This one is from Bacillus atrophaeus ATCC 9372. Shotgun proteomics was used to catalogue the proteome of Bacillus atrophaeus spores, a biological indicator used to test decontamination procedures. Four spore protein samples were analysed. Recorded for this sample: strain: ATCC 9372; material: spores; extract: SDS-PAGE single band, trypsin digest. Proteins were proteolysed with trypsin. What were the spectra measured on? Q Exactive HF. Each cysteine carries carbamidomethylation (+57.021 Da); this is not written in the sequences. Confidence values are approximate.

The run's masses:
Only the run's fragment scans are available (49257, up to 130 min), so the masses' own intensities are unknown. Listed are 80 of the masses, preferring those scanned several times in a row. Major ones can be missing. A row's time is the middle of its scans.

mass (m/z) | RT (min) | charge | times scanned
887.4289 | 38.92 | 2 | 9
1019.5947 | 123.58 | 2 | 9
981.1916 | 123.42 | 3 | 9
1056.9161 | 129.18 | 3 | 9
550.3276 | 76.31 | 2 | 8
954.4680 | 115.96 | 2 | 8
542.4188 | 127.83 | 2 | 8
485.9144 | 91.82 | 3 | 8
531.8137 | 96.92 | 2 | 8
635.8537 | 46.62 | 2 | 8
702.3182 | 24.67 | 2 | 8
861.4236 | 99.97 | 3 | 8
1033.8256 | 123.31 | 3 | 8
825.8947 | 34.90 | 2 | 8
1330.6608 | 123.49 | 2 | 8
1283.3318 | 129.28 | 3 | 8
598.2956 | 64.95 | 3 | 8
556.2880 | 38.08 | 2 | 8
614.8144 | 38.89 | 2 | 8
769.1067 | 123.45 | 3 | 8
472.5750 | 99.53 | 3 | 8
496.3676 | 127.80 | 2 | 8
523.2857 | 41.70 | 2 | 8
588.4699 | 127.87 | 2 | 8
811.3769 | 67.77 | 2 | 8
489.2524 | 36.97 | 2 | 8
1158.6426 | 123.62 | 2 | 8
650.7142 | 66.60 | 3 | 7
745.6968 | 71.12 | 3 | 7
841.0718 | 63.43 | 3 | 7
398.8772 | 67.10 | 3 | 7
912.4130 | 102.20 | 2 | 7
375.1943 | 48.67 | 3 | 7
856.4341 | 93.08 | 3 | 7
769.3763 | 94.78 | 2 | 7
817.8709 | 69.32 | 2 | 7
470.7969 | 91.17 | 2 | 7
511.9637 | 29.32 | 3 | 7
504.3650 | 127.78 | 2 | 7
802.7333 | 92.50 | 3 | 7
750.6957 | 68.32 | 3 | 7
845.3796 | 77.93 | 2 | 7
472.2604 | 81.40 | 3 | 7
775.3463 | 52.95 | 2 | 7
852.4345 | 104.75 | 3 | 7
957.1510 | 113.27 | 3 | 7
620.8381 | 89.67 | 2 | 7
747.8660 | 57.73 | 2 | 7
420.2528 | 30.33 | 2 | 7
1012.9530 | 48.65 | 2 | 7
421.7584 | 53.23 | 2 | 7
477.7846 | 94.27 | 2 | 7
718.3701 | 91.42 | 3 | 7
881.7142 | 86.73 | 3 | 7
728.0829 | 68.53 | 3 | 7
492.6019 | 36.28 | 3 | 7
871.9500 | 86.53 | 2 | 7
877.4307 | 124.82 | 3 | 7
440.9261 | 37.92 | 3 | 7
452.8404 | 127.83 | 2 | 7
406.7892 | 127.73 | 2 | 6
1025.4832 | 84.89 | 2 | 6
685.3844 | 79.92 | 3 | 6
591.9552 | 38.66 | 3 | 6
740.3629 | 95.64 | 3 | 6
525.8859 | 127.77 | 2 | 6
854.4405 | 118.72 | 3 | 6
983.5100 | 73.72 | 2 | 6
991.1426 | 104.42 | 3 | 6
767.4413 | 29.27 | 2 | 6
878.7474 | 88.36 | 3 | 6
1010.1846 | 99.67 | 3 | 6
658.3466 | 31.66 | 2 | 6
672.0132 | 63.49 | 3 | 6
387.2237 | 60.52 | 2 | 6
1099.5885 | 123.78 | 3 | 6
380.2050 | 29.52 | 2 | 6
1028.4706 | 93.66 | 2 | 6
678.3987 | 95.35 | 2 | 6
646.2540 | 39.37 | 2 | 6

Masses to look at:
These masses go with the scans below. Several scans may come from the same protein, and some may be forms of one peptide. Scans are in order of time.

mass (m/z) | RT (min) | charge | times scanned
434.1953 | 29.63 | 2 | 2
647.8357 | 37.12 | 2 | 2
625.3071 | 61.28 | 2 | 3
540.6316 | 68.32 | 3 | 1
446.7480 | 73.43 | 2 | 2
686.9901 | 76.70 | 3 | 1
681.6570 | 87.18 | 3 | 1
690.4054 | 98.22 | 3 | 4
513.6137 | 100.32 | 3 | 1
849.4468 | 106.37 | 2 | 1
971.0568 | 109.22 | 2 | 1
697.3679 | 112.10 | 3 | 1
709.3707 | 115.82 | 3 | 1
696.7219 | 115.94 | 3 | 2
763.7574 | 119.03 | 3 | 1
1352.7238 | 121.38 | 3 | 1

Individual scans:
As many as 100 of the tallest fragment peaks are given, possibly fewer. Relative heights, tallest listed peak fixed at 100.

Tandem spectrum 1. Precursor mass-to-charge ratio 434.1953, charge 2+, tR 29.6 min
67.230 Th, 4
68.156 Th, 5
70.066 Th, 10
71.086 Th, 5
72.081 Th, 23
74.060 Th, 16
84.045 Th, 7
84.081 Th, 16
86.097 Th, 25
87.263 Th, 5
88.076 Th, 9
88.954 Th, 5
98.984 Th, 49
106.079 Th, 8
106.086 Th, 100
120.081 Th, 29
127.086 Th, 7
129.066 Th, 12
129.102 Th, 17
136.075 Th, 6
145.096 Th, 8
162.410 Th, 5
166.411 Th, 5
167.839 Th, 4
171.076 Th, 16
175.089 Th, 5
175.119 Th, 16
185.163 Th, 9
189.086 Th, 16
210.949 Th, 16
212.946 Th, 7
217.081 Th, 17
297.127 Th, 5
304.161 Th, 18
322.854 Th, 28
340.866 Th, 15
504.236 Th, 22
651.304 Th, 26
Candidate: TDFAEER (95%)
Protein: Ribosome maturation factor RimM (rimM, A0ABM5LW75)
Interpreted peaks:
120.081 immonium F
651.304 y(5)
504.236 y(4)
304.161 y(2)
217.081 b(2)
74.060 a(1)
175.119 y(1)
189.086 a(2)
84.045 immonium E-18

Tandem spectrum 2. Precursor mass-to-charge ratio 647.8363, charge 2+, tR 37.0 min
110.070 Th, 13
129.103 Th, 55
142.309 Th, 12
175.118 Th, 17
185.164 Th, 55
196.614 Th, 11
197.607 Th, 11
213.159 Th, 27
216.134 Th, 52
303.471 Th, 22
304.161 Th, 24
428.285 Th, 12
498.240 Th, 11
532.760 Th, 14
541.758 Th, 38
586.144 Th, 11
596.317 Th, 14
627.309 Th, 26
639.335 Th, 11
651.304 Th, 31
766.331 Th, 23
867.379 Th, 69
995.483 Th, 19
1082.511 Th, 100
Compared with scan 1, this peptide measures about 427.28 Da heavier. Shared peaks include that scan's y(1), y(2) and y(5).
Candidate: VISKTDFAEER (99%)
Protein: Ribosome maturation factor RimM (rimM, A0ABM5LW75)
Interpreted peaks:
1082.511 y(9)
867.379 y(7)
185.164 a(2)
216.134 internal-SK
541.758 y(9)^2+
651.304 y(5)
213.159 b(2)
304.161 y(2)
766.331 y(6)
995.483 y(8)
175.118 y(1)
532.760 y(9)-18^2+
428.285 b(4)
498.240 y(8)^2+

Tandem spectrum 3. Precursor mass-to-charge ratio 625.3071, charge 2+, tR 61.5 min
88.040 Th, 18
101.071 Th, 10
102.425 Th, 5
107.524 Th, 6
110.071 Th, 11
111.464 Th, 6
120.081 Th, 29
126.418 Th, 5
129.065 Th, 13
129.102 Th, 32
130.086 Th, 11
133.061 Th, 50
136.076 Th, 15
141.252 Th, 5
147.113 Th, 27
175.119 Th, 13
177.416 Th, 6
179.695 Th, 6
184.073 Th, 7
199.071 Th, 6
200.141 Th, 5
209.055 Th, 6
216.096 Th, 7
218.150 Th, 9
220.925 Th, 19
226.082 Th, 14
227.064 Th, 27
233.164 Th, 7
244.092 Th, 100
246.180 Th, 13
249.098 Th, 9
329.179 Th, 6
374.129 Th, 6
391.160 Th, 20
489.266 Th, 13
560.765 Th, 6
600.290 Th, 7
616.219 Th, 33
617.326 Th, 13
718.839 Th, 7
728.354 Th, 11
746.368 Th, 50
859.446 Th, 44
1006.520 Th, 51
Candidate: DQFLEQNEVK (99%)
Protein: Dihydrolipoyllysine-residue succinyltransferase component of 2-oxoglutarate dehydrogenase complex (BATR1942_08350, A0ABM5LXY8)
Interpreted peaks:
244.092 b(2)
1006.520 y(8)
746.368 y(6)
859.446 y(7)
129.102 y(1)-18
120.081 immonium F
227.064 b(2)-17
147.113 y(1)
391.160 b(3)
88.040 a(1)
226.082 b(2)-18
617.326 y(5)
246.180 y(2)
489.266 y(4)
728.354 y(6)-18
130.086 y(1)-17
101.071 immonium Q
216.096 a(2)

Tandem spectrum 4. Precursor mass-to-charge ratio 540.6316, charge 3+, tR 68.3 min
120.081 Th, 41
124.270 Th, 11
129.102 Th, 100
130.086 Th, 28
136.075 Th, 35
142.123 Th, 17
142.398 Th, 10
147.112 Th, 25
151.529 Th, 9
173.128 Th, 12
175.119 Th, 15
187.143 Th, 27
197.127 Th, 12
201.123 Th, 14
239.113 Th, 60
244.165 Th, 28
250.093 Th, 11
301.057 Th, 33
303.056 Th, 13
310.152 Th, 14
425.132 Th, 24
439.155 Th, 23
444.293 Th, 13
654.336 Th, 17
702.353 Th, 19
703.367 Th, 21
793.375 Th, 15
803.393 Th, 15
Candidate: ITVFDKLTYASHPK (90%)
Protein: dTDP-glucose 4,6-dehydratase (BATR1942_16830, A0ABM5M271)
Interpreted peaks:
129.102 y(1)-18
120.081 immonium F
136.075 immonium Y
244.165 y(2)
130.086 y(1)-17
187.143 a(2)
147.112 y(1)
703.367 y(12)^2+
702.353 y(6)
803.393 y(7)
197.127 b(2)-18

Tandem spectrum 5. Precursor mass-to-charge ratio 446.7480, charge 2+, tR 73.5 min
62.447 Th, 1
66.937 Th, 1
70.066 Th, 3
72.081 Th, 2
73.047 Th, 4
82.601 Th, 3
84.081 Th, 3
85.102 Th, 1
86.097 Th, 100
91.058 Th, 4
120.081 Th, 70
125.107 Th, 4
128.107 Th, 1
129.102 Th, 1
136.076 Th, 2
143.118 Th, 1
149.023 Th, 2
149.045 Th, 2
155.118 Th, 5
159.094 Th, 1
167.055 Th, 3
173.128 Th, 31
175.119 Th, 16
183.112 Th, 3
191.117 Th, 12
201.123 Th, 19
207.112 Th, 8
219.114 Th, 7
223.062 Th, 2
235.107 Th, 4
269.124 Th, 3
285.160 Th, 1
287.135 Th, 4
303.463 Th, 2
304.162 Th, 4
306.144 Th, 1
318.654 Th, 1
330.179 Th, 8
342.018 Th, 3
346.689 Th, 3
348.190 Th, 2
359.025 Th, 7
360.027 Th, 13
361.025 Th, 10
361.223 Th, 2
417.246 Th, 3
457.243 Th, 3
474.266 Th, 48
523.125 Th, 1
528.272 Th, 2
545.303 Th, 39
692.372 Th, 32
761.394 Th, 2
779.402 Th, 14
Candidate: LSFAGIER (99%)
Protein: Dihydrolipoyllysine-residue succinyltransferase component of 2-oxoglutarate dehydrogenase complex (BATR1942_08350, A0ABM5LXY8)
Interpreted peaks:
86.097 immonium L/I
120.081 immonium F
474.266 y(4)
545.303 y(5)
692.372 y(6)
173.128 a(2)
201.123 b(2)
175.119 y(1)
779.402 y(7)
191.117 internal-FA-28
330.179 b(3)-18
207.112 internal-SF-28
219.114 internal-FA
304.162 y(2)
287.135 y(2)-17
235.107 internal-SF
183.112 b(2)-18
457.243 y(4)-17
346.689 y(6)^2+
417.246 y(3)
761.394 y(7)-18
528.272 y(5)-17
348.190 b(3)
306.144 internal-SFA

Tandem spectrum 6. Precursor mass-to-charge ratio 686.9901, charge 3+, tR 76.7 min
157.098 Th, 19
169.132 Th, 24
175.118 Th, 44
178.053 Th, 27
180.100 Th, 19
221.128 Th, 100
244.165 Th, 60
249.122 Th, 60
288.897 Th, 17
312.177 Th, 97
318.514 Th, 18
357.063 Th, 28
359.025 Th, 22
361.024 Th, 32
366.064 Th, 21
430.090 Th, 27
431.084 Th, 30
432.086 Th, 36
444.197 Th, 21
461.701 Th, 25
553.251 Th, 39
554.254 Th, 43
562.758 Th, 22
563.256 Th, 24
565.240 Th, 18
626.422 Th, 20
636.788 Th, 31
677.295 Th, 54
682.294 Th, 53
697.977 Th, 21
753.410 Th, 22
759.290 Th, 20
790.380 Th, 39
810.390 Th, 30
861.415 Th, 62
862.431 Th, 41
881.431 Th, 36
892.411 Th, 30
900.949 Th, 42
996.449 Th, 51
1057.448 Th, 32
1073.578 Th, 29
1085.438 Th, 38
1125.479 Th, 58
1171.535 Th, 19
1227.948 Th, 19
Candidate: FENRPMM(ox)YIALSYDHR (50%); FENRPM(ox)MYIALSYDHR (40%)
Localization is not certain.
Protein: Dihydrolipoyllysine-residue succinyltransferase component of 2-oxoglutarate dehydrogenase complex (BATR1942_08350, A0ABM5LXY8)
Interpreted peaks, assuming the first:
312.177 y(2)
861.415 y(7)
249.122 a(2)
677.295 y(5)
175.118 y(1)
790.380 y(6)
1085.438 b(8)
1057.448 a(8)
461.701 b(7)^2+

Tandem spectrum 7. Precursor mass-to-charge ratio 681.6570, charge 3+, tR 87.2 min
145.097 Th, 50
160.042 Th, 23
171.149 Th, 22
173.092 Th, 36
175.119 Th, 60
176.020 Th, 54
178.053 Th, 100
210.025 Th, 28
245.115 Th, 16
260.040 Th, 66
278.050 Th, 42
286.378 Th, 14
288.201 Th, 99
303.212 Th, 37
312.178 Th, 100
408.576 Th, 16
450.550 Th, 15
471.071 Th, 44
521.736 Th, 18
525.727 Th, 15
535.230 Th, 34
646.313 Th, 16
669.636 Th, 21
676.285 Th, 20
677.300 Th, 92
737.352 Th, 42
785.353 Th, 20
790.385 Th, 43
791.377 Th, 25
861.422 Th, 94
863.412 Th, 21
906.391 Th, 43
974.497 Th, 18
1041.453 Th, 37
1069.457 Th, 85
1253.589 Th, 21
Candidate: FENRPMMYIALSYDHR (90%)
Protein: Dihydrolipoyllysine-residue succinyltransferase component of 2-oxoglutarate dehydrogenase complex (BATR1942_08350, A0ABM5LXY8)
Interpreted peaks:
312.178 y(2)
861.422 y(7)
677.300 y(5)
1069.457 b(8)
175.119 y(1)
790.385 y(6)
906.391 b(7)
535.230 b(8)^2+
1253.589 b(10)
974.497 y(8)

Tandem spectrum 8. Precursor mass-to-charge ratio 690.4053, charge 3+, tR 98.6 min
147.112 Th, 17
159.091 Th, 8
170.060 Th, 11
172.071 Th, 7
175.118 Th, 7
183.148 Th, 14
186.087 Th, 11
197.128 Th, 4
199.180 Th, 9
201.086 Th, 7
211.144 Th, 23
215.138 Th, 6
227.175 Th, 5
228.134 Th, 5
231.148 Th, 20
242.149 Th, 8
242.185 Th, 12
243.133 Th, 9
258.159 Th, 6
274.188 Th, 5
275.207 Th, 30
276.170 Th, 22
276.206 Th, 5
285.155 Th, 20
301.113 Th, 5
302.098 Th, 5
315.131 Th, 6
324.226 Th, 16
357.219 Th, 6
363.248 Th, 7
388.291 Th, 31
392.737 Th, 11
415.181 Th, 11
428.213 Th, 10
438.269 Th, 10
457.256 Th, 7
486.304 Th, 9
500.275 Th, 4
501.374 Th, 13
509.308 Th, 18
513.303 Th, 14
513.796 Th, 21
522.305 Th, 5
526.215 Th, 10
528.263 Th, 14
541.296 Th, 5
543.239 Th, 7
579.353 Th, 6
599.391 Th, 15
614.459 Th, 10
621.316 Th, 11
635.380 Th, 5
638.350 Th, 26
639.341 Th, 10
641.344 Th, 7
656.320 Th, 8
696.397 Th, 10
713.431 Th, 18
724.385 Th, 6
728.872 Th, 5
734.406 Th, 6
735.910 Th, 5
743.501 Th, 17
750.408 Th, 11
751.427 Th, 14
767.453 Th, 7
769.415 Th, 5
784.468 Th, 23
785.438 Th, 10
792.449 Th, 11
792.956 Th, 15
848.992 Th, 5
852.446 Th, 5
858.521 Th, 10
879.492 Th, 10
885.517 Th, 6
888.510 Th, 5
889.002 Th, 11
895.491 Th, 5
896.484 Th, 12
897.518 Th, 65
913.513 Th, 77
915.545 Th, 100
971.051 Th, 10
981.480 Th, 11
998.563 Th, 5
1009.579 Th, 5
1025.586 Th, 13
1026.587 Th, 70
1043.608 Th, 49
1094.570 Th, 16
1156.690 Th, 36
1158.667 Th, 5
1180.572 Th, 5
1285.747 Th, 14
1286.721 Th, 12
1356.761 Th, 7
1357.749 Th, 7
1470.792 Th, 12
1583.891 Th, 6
Candidate: KFPLLNAEIQGDELIIKK (99%)
Protein: Dihydrolipoyllysine-residue succinyltransferase component of 2-oxoglutarate dehydrogenase complex (BATR1942_08350, A0ABM5LXY8)
Interpreted peaks:
915.545 y(8)
913.513 b(8)
1026.587 b(9)
897.518 y(16)^2+
1043.608 y(9)
1156.690 y(10)
388.291 y(3)
275.207 y(2)
638.350 internal-PLLNAE
211.144 internal-PL
784.468 b(7)
276.170 b(2)
513.796 b(9)^2+
713.431 b(6)
509.308 internal-PLLNA
743.501 y(6)
147.112 y(1)
324.226 internal-PLL
792.956 y(14)^2+ isotope
599.391 b(5)
183.148 internal-PL-28
1285.747 y(11)
513.303 y(9)-18^2+
501.374 y(4)
1025.586 y(9)-18
896.484 b(8)-17
242.185 internal-IK
1470.792 y(13)
392.737 b(7)^2+
792.449 y(14)^2+
889.002 b(16)-18^2+
415.181 internal-GDEL
186.087 internal-NA
858.521 y(7)
971.051 y(17)^2+
614.459 y(5)
438.269 internal-PLLN
428.213 internal-LNAE
696.397 b(6)-17
486.304 b(4)
199.180 internal-LL-28
243.133 internal-EI
242.149 internal-IQ
363.248 y(6)-18^2+
457.256 b(8)^2+
201.086 internal-AE
1356.761 y(12)
767.453 b(7)-17
1583.891 y(14)
315.131 internal-NAE
885.517 a(8)
215.138 internal-EI-28
357.219 b(6)^2+
258.159 b(2)-18
302.098 internal-GDE
522.305 y(9)^2+
888.510 y(16)-18^2+
735.910 y(13)^2+
1009.579 b(9)-17
848.992 y(15)^2+
227.175 internal-LL
228.134 internal-LN
301.113 internal-QGD
895.491 b(8)-18

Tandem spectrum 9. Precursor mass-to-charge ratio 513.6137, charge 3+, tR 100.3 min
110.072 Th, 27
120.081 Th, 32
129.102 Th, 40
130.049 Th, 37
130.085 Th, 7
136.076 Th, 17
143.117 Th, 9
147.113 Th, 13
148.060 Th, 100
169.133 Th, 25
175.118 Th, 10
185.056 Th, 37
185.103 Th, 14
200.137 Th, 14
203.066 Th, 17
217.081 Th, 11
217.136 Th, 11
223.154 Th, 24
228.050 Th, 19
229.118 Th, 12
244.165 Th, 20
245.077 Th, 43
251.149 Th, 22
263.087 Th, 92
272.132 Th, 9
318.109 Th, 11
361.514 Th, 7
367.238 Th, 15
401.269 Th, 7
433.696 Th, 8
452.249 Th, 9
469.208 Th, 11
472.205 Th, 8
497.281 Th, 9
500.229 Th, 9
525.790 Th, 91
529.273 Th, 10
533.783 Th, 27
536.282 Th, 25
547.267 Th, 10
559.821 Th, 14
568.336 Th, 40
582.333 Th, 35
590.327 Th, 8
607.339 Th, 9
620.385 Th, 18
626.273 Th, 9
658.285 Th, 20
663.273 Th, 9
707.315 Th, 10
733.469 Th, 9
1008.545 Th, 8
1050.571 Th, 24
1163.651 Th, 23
Candidate: KIQIHLMEGLIDE (99%)
Protein: Ribosome maturation factor RimM (rimM, A0ABM5LW75)
Interpreted peaks:
148.060 y(1)
263.087 y(2)
525.790 b(9)^2+
245.077 y(2)-18
130.049 y(1)-18
582.333 b(10)^2+
110.072 immonium H
223.154 internal-IH-28
1050.571 b(9)
1163.651 b(10)
251.149 internal-IH
620.385 b(5)
367.238 b(6)^2+
229.118 internal-ID
318.109 internal-MEG
497.281 b(8)^2+
733.469 b(6)

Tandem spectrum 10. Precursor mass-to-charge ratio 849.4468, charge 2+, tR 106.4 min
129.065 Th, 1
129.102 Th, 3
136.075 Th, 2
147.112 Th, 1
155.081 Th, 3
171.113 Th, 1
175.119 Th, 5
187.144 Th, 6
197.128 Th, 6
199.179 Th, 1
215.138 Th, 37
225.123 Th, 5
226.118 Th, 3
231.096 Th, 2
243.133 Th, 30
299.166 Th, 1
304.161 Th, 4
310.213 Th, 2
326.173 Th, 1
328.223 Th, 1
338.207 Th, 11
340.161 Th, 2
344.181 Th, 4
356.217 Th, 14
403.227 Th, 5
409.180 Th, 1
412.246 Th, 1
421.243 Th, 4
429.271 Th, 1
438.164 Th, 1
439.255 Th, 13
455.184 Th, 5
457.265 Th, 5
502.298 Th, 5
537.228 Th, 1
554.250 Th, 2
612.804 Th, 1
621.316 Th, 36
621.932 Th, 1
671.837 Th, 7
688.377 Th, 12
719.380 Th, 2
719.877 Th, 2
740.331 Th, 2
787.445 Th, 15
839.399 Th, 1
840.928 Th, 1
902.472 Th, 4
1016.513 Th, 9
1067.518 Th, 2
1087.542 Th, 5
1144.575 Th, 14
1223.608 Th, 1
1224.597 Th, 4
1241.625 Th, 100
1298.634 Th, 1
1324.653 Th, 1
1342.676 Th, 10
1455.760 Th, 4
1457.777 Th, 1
Candidate: EILTPGANDVWVVER (99%)
Protein: Ribosome maturation factor RimM (rimM, A0ABM5LW75)
Interpreted peaks:
1241.625 y(11)
215.138 a(2)
621.316 y(11)^2+
243.133 b(2)
787.445 y(6)
1144.575 y(10)
356.217 b(3)
439.255 b(4)-18
688.377 y(5)
338.207 b(3)-18
1342.676 y(12)
1016.513 y(8)
671.837 y(12)^2+
455.184 internal-PGAND
502.298 y(4)
457.265 b(4)
175.119 y(1)
403.227 y(3)
225.123 b(2)-18
1087.542 y(9)
902.472 y(7)
1455.760 y(13)
304.161 y(2)
1224.597 y(11)-17
155.081 internal-PG
226.118 internal-PGA
719.877 y(13)-18^2+ isotope
340.161 internal-PGAN
719.380 y(13)-18^2+
1223.608 y(11)-18
612.804 y(11)-17^2+
429.271 a(4)
840.928 parent-17^2+
129.065 internal-GA
328.223 a(3)
1324.653 y(12)-18

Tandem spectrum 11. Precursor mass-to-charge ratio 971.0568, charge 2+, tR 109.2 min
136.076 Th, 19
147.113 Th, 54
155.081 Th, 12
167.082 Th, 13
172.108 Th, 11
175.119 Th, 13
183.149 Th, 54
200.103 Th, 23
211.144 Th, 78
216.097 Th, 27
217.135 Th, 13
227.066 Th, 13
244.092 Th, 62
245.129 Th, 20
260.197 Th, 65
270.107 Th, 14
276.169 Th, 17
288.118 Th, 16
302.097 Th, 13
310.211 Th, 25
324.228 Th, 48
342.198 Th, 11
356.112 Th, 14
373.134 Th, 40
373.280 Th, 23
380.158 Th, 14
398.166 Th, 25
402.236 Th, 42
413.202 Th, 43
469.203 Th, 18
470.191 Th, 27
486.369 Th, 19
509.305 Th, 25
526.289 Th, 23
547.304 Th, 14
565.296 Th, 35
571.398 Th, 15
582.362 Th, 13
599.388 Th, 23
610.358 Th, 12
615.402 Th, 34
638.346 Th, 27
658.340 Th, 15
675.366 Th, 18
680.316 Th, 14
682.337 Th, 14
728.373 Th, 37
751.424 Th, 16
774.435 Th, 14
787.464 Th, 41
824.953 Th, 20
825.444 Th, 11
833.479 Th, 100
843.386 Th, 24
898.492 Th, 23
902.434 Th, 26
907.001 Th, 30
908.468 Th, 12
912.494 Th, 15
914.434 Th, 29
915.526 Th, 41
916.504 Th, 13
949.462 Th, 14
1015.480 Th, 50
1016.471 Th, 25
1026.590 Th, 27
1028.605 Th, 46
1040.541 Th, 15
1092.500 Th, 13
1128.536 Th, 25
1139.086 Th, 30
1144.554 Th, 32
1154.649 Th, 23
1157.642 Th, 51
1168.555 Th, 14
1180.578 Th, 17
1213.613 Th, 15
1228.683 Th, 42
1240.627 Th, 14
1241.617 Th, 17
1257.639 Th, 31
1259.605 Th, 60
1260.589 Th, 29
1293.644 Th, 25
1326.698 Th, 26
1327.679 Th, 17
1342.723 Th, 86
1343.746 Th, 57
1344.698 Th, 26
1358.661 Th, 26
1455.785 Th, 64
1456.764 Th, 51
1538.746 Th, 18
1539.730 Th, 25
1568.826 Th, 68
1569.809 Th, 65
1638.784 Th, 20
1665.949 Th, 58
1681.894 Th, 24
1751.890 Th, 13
Against scan 8, this peptide measures about 128.10 Da lighter. Recurring here: scan 8's b(2), b(5), b(9) and y(1). Shifted by that mass: scan 8's y(3) to 260.197 (y(2) here), y(4) to 373.280 (y(3) here), y(5) to 486.369 (y(4) here), y(6) to 615.402 (y(5) here), y(8) to 787.464 (y(7) here).
Candidate: KFPLLNAEIQGDELIIK (99%)
Protein: Dihydrolipoyllysine-residue succinyltransferase component of 2-oxoglutarate dehydrogenase complex (BATR1942_08350, A0ABM5LXY8)
Interpreted peaks:
833.479 y(15)^2+
1342.723 y(12)
1568.826 b(14)
260.197 y(2)
1455.785 y(13)
1665.949 y(15)
147.113 y(1)
1157.642 y(10)
324.228 internal-PLL
1028.605 y(9)
1228.683 y(11)
915.526 y(8)
787.464 y(7)
728.373 b(13)^2+
615.402 y(5)
907.001 y(16)^2+
1026.590 b(9)
638.346 internal-PLLNAE
1326.698 b(12)
509.305 internal-PLLNA
1681.894 b(15)
1154.649 b(10)
599.388 b(5)
373.280 y(3)
898.492 y(8)-17
824.953 y(15)-17^2+
486.369 y(4)
276.169 b(2)
571.398 a(5)
582.362 b(5)-17
302.097 internal-GDE

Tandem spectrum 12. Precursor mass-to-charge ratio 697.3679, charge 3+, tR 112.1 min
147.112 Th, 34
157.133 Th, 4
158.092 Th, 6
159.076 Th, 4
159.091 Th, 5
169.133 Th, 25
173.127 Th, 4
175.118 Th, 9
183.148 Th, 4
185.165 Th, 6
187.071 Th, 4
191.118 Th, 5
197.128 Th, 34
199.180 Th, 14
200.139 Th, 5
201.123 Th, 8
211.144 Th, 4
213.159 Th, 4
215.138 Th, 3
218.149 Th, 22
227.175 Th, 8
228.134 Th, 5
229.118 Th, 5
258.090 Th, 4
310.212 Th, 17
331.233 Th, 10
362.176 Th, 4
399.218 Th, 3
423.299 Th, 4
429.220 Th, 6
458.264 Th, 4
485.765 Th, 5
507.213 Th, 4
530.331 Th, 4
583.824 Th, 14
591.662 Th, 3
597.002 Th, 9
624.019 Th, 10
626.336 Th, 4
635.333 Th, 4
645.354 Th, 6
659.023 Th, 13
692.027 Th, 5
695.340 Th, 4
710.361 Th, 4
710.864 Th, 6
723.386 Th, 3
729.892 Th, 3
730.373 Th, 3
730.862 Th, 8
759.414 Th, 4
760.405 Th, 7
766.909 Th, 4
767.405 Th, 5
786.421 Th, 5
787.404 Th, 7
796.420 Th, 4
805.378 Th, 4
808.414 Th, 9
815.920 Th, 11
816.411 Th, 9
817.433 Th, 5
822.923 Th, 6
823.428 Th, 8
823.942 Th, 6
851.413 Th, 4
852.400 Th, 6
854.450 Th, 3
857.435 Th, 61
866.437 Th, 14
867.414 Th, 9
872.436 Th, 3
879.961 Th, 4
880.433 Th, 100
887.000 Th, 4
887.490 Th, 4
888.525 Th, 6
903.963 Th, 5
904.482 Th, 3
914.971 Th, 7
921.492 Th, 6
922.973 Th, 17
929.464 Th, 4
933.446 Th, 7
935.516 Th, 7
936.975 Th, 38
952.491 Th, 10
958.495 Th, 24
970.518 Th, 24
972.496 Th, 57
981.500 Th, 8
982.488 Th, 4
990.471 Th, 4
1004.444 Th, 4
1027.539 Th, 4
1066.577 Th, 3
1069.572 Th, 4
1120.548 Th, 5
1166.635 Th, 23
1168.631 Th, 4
Candidate: DADRLSFAGIEREIGELAK (99%)
Protein: Dihydrolipoyllysine-residue succinyltransferase component of 2-oxoglutarate dehydrogenase complex (BATR1942_08350, A0ABM5LXY8)
Interpreted peaks:
880.433 b(16)^2+
972.496 b(18)^2+
936.975 b(17)^2+
147.112 y(1)
218.149 y(2)
659.023 y(18)^3+
815.920 b(15)^2+
331.233 y(3)
597.002 y(16)^3+
201.123 y(2)-17
730.862 b(13)^2+
933.446 b(9)
787.404 b(14)^2+
760.405 y(14)^2+
200.139 y(2)-18
159.076 a(2)
1027.539 y(9)-17
187.071 b(2)
458.264 y(8)^2+
759.414 y(7)
805.378 b(7)

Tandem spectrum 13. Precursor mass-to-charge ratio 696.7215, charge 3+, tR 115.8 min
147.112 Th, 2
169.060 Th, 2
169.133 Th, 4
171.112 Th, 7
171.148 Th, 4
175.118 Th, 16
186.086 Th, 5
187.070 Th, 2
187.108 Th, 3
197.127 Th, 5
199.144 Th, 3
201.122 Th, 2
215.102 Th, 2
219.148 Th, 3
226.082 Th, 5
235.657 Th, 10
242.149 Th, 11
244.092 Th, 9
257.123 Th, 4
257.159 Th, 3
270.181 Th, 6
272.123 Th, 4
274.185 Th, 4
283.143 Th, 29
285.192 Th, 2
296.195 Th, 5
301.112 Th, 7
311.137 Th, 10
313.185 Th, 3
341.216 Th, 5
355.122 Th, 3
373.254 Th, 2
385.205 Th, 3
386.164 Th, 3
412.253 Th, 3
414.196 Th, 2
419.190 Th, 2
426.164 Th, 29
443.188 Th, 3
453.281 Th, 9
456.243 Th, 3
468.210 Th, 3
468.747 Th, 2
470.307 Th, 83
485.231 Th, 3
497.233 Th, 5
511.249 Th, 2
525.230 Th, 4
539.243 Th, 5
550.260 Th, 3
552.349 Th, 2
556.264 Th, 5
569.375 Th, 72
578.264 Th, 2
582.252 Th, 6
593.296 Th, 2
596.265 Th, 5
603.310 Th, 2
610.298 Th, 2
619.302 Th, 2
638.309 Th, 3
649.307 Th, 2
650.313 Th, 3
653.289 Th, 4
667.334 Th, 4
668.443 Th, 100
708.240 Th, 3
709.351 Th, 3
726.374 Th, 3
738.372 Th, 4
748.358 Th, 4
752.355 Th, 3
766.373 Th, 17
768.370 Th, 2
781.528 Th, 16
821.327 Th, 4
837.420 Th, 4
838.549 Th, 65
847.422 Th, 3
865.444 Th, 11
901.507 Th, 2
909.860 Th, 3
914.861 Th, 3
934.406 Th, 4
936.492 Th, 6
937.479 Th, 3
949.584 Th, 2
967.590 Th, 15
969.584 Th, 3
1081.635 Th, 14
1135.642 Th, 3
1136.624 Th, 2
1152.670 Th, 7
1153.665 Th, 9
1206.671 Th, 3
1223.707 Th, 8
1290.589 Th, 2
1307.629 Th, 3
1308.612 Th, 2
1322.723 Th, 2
Candidate: FYDVGIAVAANEGLVVPVVR (99%)
Protein: Dihydrolipoyllysine-residue succinyltransferase component of 2-oxoglutarate dehydrogenase complex (BATR1942_08350, A0ABM5LXY8)
Interpreted peaks:
668.443 y(6)
470.307 y(4)
569.375 y(5)
838.549 y(8)
426.164 b(3)
283.143 a(2)
766.373 b(7)
175.118 y(1)
781.528 y(7)
967.590 y(9)
1081.635 y(10)
865.444 b(8)
242.149 internal-GIA
311.137 b(2)
235.657 y(4)^2+
244.092 internal-NE
453.281 y(4)-17
1153.665 y(11) isotope
1223.707 y(12)
1152.670 y(11)
171.112 internal-GI
301.112 internal-NEG
582.252 b(5)
270.181 internal-VGI
296.195 internal-VVP
341.216 internal-VGIA
197.127 internal-VP
186.086 internal-AN
226.082 internal-NE-18
525.230 b(4)
171.148 internal-VV-28
272.123 internal-DVG
274.185 y(2)
748.358 b(7)-18
169.133 internal-VP-28
257.123 internal-AAN
386.164 internal-AANE
1135.642 y(11)-17
385.205 internal-DVGI
199.144 internal-VV
313.185 internal-AVAA
257.159 y(2)-17
1206.671 y(12)-17
1307.629 b(13)
187.108 internal-DV-28
552.349 y(5)-17
1290.589 b(13)-17
215.102 internal-DV
949.584 y(9)-18
285.192 y(5)^2+
169.060 internal-EG-18
414.196 internal-NEGL
187.070 internal-EG
373.254 y(3)

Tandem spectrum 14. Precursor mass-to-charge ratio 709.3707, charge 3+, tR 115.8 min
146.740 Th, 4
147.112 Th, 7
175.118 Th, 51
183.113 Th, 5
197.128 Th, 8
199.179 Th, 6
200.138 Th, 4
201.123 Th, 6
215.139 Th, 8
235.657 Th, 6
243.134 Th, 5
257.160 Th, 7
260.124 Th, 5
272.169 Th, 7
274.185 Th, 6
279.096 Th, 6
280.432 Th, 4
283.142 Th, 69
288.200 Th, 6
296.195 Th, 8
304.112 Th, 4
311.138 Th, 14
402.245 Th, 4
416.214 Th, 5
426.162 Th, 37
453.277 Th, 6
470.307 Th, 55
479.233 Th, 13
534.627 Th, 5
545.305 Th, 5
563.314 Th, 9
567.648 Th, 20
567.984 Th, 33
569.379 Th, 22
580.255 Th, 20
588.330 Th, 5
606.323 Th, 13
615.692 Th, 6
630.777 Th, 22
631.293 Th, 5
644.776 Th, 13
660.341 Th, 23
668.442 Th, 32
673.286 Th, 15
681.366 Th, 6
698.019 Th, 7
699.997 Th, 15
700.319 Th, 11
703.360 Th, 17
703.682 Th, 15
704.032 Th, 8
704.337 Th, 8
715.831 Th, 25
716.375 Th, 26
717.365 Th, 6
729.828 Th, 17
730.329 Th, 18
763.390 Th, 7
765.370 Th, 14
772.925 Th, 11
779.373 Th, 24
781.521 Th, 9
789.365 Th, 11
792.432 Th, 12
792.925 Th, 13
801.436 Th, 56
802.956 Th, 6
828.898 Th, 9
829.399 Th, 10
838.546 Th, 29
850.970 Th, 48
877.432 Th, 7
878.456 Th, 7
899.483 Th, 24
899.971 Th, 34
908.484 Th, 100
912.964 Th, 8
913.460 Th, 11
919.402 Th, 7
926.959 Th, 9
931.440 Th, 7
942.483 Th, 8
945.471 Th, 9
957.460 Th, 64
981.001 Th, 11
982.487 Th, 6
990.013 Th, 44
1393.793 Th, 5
Against scan 13, this peptide measures about 37.95 Da heavier. The peaks in common include scan 13's y(1), y(2), y(4), y(4)^2+, y(5), y(6), y(7) and y(8).
Candidate: FYDVGIAVAANEGLVVPVVR with a calcium ion in place of two protons (+37.947 Da); the site is not settled (90%)
Protein: Dihydrolipoyllysine-residue succinyltransferase component of 2-oxoglutarate dehydrogenase complex (BATR1942_08350, A0ABM5LXY8)
Interpreted peaks:
908.484 y(18)^2+
283.142 a(2)
801.436 y(16)^2+
470.307 y(4)
175.118 y(1)
850.970 y(17)^2+
990.013 y(19)^2+
426.162 b(3)
899.971 y(18)-17^2+
567.984 y(17)^3+ isotope
668.442 y(6)
838.546 y(8)
716.375 y(14)^2+
899.483 y(18)-18^2+
660.341 y(19)^3+
569.379 y(5)
567.648 y(17)^3+
703.360 parent-18^3+
311.138 b(2)
792.925 y(16)-17^2+
792.432 y(16)-18^2+
981.001 y(19)-18^2+
772.925 y(15)^2+
781.521 y(7)
197.128 internal-VP
296.195 internal-VVP
257.160 y(2)-17
235.657 y(4)^2+
279.096 internal-YD
453.277 y(4)-17
274.185 y(2)

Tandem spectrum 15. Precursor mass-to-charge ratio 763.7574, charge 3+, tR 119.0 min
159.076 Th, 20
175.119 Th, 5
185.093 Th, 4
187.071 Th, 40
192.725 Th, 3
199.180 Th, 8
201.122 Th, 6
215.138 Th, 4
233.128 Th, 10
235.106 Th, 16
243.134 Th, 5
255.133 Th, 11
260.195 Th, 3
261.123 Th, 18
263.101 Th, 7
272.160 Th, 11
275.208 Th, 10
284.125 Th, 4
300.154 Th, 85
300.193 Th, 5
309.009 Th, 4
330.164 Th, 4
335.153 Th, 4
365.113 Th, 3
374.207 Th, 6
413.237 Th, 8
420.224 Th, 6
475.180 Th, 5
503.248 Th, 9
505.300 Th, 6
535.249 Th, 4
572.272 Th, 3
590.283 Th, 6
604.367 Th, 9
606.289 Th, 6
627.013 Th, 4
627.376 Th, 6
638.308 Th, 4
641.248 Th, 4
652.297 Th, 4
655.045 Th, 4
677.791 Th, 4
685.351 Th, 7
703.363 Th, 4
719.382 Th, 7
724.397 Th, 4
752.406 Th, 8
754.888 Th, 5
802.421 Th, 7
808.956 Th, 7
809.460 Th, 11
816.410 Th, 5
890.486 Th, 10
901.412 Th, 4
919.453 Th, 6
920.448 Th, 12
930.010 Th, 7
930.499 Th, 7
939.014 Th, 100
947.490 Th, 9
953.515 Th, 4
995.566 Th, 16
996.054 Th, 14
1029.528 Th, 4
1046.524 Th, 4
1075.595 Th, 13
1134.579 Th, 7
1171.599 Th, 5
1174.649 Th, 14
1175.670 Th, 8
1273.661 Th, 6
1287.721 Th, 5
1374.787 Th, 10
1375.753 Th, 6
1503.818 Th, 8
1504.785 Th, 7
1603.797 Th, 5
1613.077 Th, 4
Candidate: DALIPYIESIVKDIDVTEKK (99%)
Protein: Ribosome maturation factor RimM (rimM, A0ABM5LW75)
Interpreted peaks:
939.014 y(16)^2+
300.154 b(3)
187.071 b(2)
159.076 a(2)
261.123 internal-PY
995.566 y(17)^2+
1174.649 y(10)
1075.595 y(9)
272.160 a(3)
809.460 y(14)^2+ isotope
1374.787 y(12)
890.486 y(15)^2+
233.128 internal-PY-28
275.208 y(2)
947.490 y(8)
503.248 internal-PYIE
604.367 y(5)
752.406 y(13)^2+
413.237 b(4)
1503.818 y(13)
930.499 y(16)-17^2+
808.956 y(14)^2+
930.010 y(16)-18^2+
719.382 y(6)
201.122 internal-SI
505.300 y(4)
590.283 internal-PYIES
374.207 internal-IPY
300.193 internal-SIV
243.134 internal-IE
703.363 internal-PYIESI
215.138 internal-IE-28
330.164 internal-IES
Likely interfering peptide: DFETLEALADWSK (2+), giving b(2) 263.101, y(3) 420.224, y(4) 535.249, y(5) 606.289, y(8) 919.453

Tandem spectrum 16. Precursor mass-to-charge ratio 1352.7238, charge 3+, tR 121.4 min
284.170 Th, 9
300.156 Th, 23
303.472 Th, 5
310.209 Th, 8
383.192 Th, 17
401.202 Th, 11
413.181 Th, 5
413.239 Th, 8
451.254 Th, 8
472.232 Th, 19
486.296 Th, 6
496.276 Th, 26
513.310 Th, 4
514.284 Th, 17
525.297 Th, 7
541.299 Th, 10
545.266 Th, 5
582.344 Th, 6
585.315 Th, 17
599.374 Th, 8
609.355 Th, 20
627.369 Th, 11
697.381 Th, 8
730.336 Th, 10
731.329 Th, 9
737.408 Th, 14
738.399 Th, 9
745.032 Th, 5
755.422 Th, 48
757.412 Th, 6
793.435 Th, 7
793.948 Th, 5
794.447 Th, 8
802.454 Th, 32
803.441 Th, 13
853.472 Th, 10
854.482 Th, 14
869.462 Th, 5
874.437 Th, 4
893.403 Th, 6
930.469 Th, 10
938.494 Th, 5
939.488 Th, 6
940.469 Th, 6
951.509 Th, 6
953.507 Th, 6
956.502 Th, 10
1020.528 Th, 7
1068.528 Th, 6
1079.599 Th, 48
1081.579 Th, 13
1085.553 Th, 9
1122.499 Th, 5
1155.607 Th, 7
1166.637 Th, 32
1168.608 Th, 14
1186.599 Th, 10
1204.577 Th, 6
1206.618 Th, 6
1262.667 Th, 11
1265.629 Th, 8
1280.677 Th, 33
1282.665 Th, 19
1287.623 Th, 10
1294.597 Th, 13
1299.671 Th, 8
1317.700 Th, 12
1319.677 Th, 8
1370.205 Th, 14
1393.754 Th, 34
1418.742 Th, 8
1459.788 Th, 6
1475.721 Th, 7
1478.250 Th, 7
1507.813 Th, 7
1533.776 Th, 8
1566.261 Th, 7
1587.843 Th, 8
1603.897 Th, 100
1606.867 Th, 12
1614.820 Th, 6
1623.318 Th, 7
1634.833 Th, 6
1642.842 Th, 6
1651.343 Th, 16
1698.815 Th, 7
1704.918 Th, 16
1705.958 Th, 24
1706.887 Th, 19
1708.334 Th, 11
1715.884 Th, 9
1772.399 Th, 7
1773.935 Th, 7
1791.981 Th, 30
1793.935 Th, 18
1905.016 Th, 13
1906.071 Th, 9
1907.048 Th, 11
Candidate: LTLGELQGGSFTITNGGTFGSLLSTPILNSPQVGILGMHK (90%)
Protein: Dihydrolipoyllysine-residue succinyltransferase component of 2-oxoglutarate dehydrogenase complex (BATR1942_08350, A0ABM5LXY8)
Interpreted peaks:
1603.897 y(15)
1079.599 y(10)
755.422 b(7)
1393.754 y(13)
1280.677 y(12)
802.454 y(15)^2+
1166.637 y(11)
1791.981 y(17)
496.276 b(5)-18
300.156 internal-LGE
609.355 b(6)-18
472.232 y(4)
1706.887 y(34)-17^2+
514.284 b(5)
585.315 y(5)
1704.918 y(16)
1651.343 y(33)^2+
854.482 y(8)
737.408 b(7)-18
1370.205 y(27)^2+
1081.579 y(21)^2+
1905.016 y(18)
1317.700 b(13)
401.202 internal-TLGE
627.369 b(6)
1262.667 y(25)^2+
1186.599 b(12)-18
956.502 b(10)
738.399 b(7)-17
284.170 y(2)
1085.553 b(11)-18
1299.671 b(13)-18
1418.742 b(14)
599.374 a(6)
310.209 b(3)-18
794.447 b(8)-18
1319.677 y(26)^2+
697.381 y(13)^2+
413.239 internal-LGEL
525.297 internal-PILNS
793.435 y(15)-18^2+
1773.935 y(17)-18
1642.842 y(33)-17^2+
939.488 b(10)-17
938.494 b(10)-18
869.462 b(9)
793.948 y(15)-17^2+

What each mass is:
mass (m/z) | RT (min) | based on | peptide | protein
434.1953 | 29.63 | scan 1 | TDFAEER | rimM
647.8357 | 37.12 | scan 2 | VISKTDFAEER | rimM
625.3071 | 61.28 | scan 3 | DQFLEQNEVK | Dihydrolipoyllysine-residue succinyltransferase component of 2-oxoglutarate dehydrogenase complex (A0ABM5LXY8)
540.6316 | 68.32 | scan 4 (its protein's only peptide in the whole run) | ITVFDKLTYASHPK | dTDP-glucose 4,6-dehydratase (A0ABM5M271) (rests on one peptide)
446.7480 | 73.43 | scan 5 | LSFAGIER | Dihydrolipoyllysine-residue succinyltransferase component of 2-oxoglutarate dehydrogenase complex (A0ABM5LXY8)
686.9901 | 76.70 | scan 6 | FENRPMM(ox)YIALSYDHR (site uncertain) | Dihydrolipoyllysine-residue succinyltransferase component of 2-oxoglutarate dehydrogenase complex (A0ABM5LXY8)
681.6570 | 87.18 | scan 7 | FENRPMMYIALSYDHR | Dihydrolipoyllysine-residue succinyltransferase component of 2-oxoglutarate dehydrogenase complex (A0ABM5LXY8)
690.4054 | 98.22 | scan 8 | KFPLLNAEIQGDELIIKK | Dihydrolipoyllysine-residue succinyltransferase component of 2-oxoglutarate dehydrogenase complex (A0ABM5LXY8)
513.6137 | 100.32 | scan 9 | KIQIHLMEGLIDE | rimM
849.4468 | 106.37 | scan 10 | EILTPGANDVWVVER | rimM
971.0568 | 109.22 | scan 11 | KFPLLNAEIQGDELIIK | Dihydrolipoyllysine-residue succinyltransferase component of 2-oxoglutarate dehydrogenase complex (A0ABM5LXY8)
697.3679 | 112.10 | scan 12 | DADRLSFAGIEREIGELAK | Dihydrolipoyllysine-residue succinyltransferase component of 2-oxoglutarate dehydrogenase complex (A0ABM5LXY8)
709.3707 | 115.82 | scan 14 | FYDVGIAVAANEGLVVPVVR plus a calcium ion in place of two protons (+37.947 Da), site not determined | Dihydrolipoyllysine-residue succinyltransferase component of 2-oxoglutarate dehydrogenase complex (A0ABM5LXY8)
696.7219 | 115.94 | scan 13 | FYDVGIAVAANEGLVVPVVR | Dihydrolipoyllysine-residue succinyltransferase component of 2-oxoglutarate dehydrogenase complex (A0ABM5LXY8)
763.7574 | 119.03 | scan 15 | DALIPYIESIVKDIDVTEKK | rimM
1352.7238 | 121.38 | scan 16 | LTLGELQGGSFTITNGGTFGSLLSTPILNSPQVGILGMHK | Dihydrolipoyllysine-residue succinyltransferase component of 2-oxoglutarate dehydrogenase complex (A0ABM5LXY8)

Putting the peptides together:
- Scans 1, 2, 9, 10 and 15: 5 peptides of Ribosome maturation factor RimM (rimM, A0ABM5LW75). These scans cover residues 23-33, 124-138 and 143-174 of its 174 residues.
- Scans 3, 5, 6, 7, 8, 11, 12, 13, 14 and 16: 8 peptides of Dihydrolipoyllysine-residue succinyltransferase component of 2-oxoglutarate dehydrogenase complex (BATR1942_08350, A0ABM5LXY8). These scans cover residues 233-242, 259-315, 322-361 and 374-389 of its 417 residues.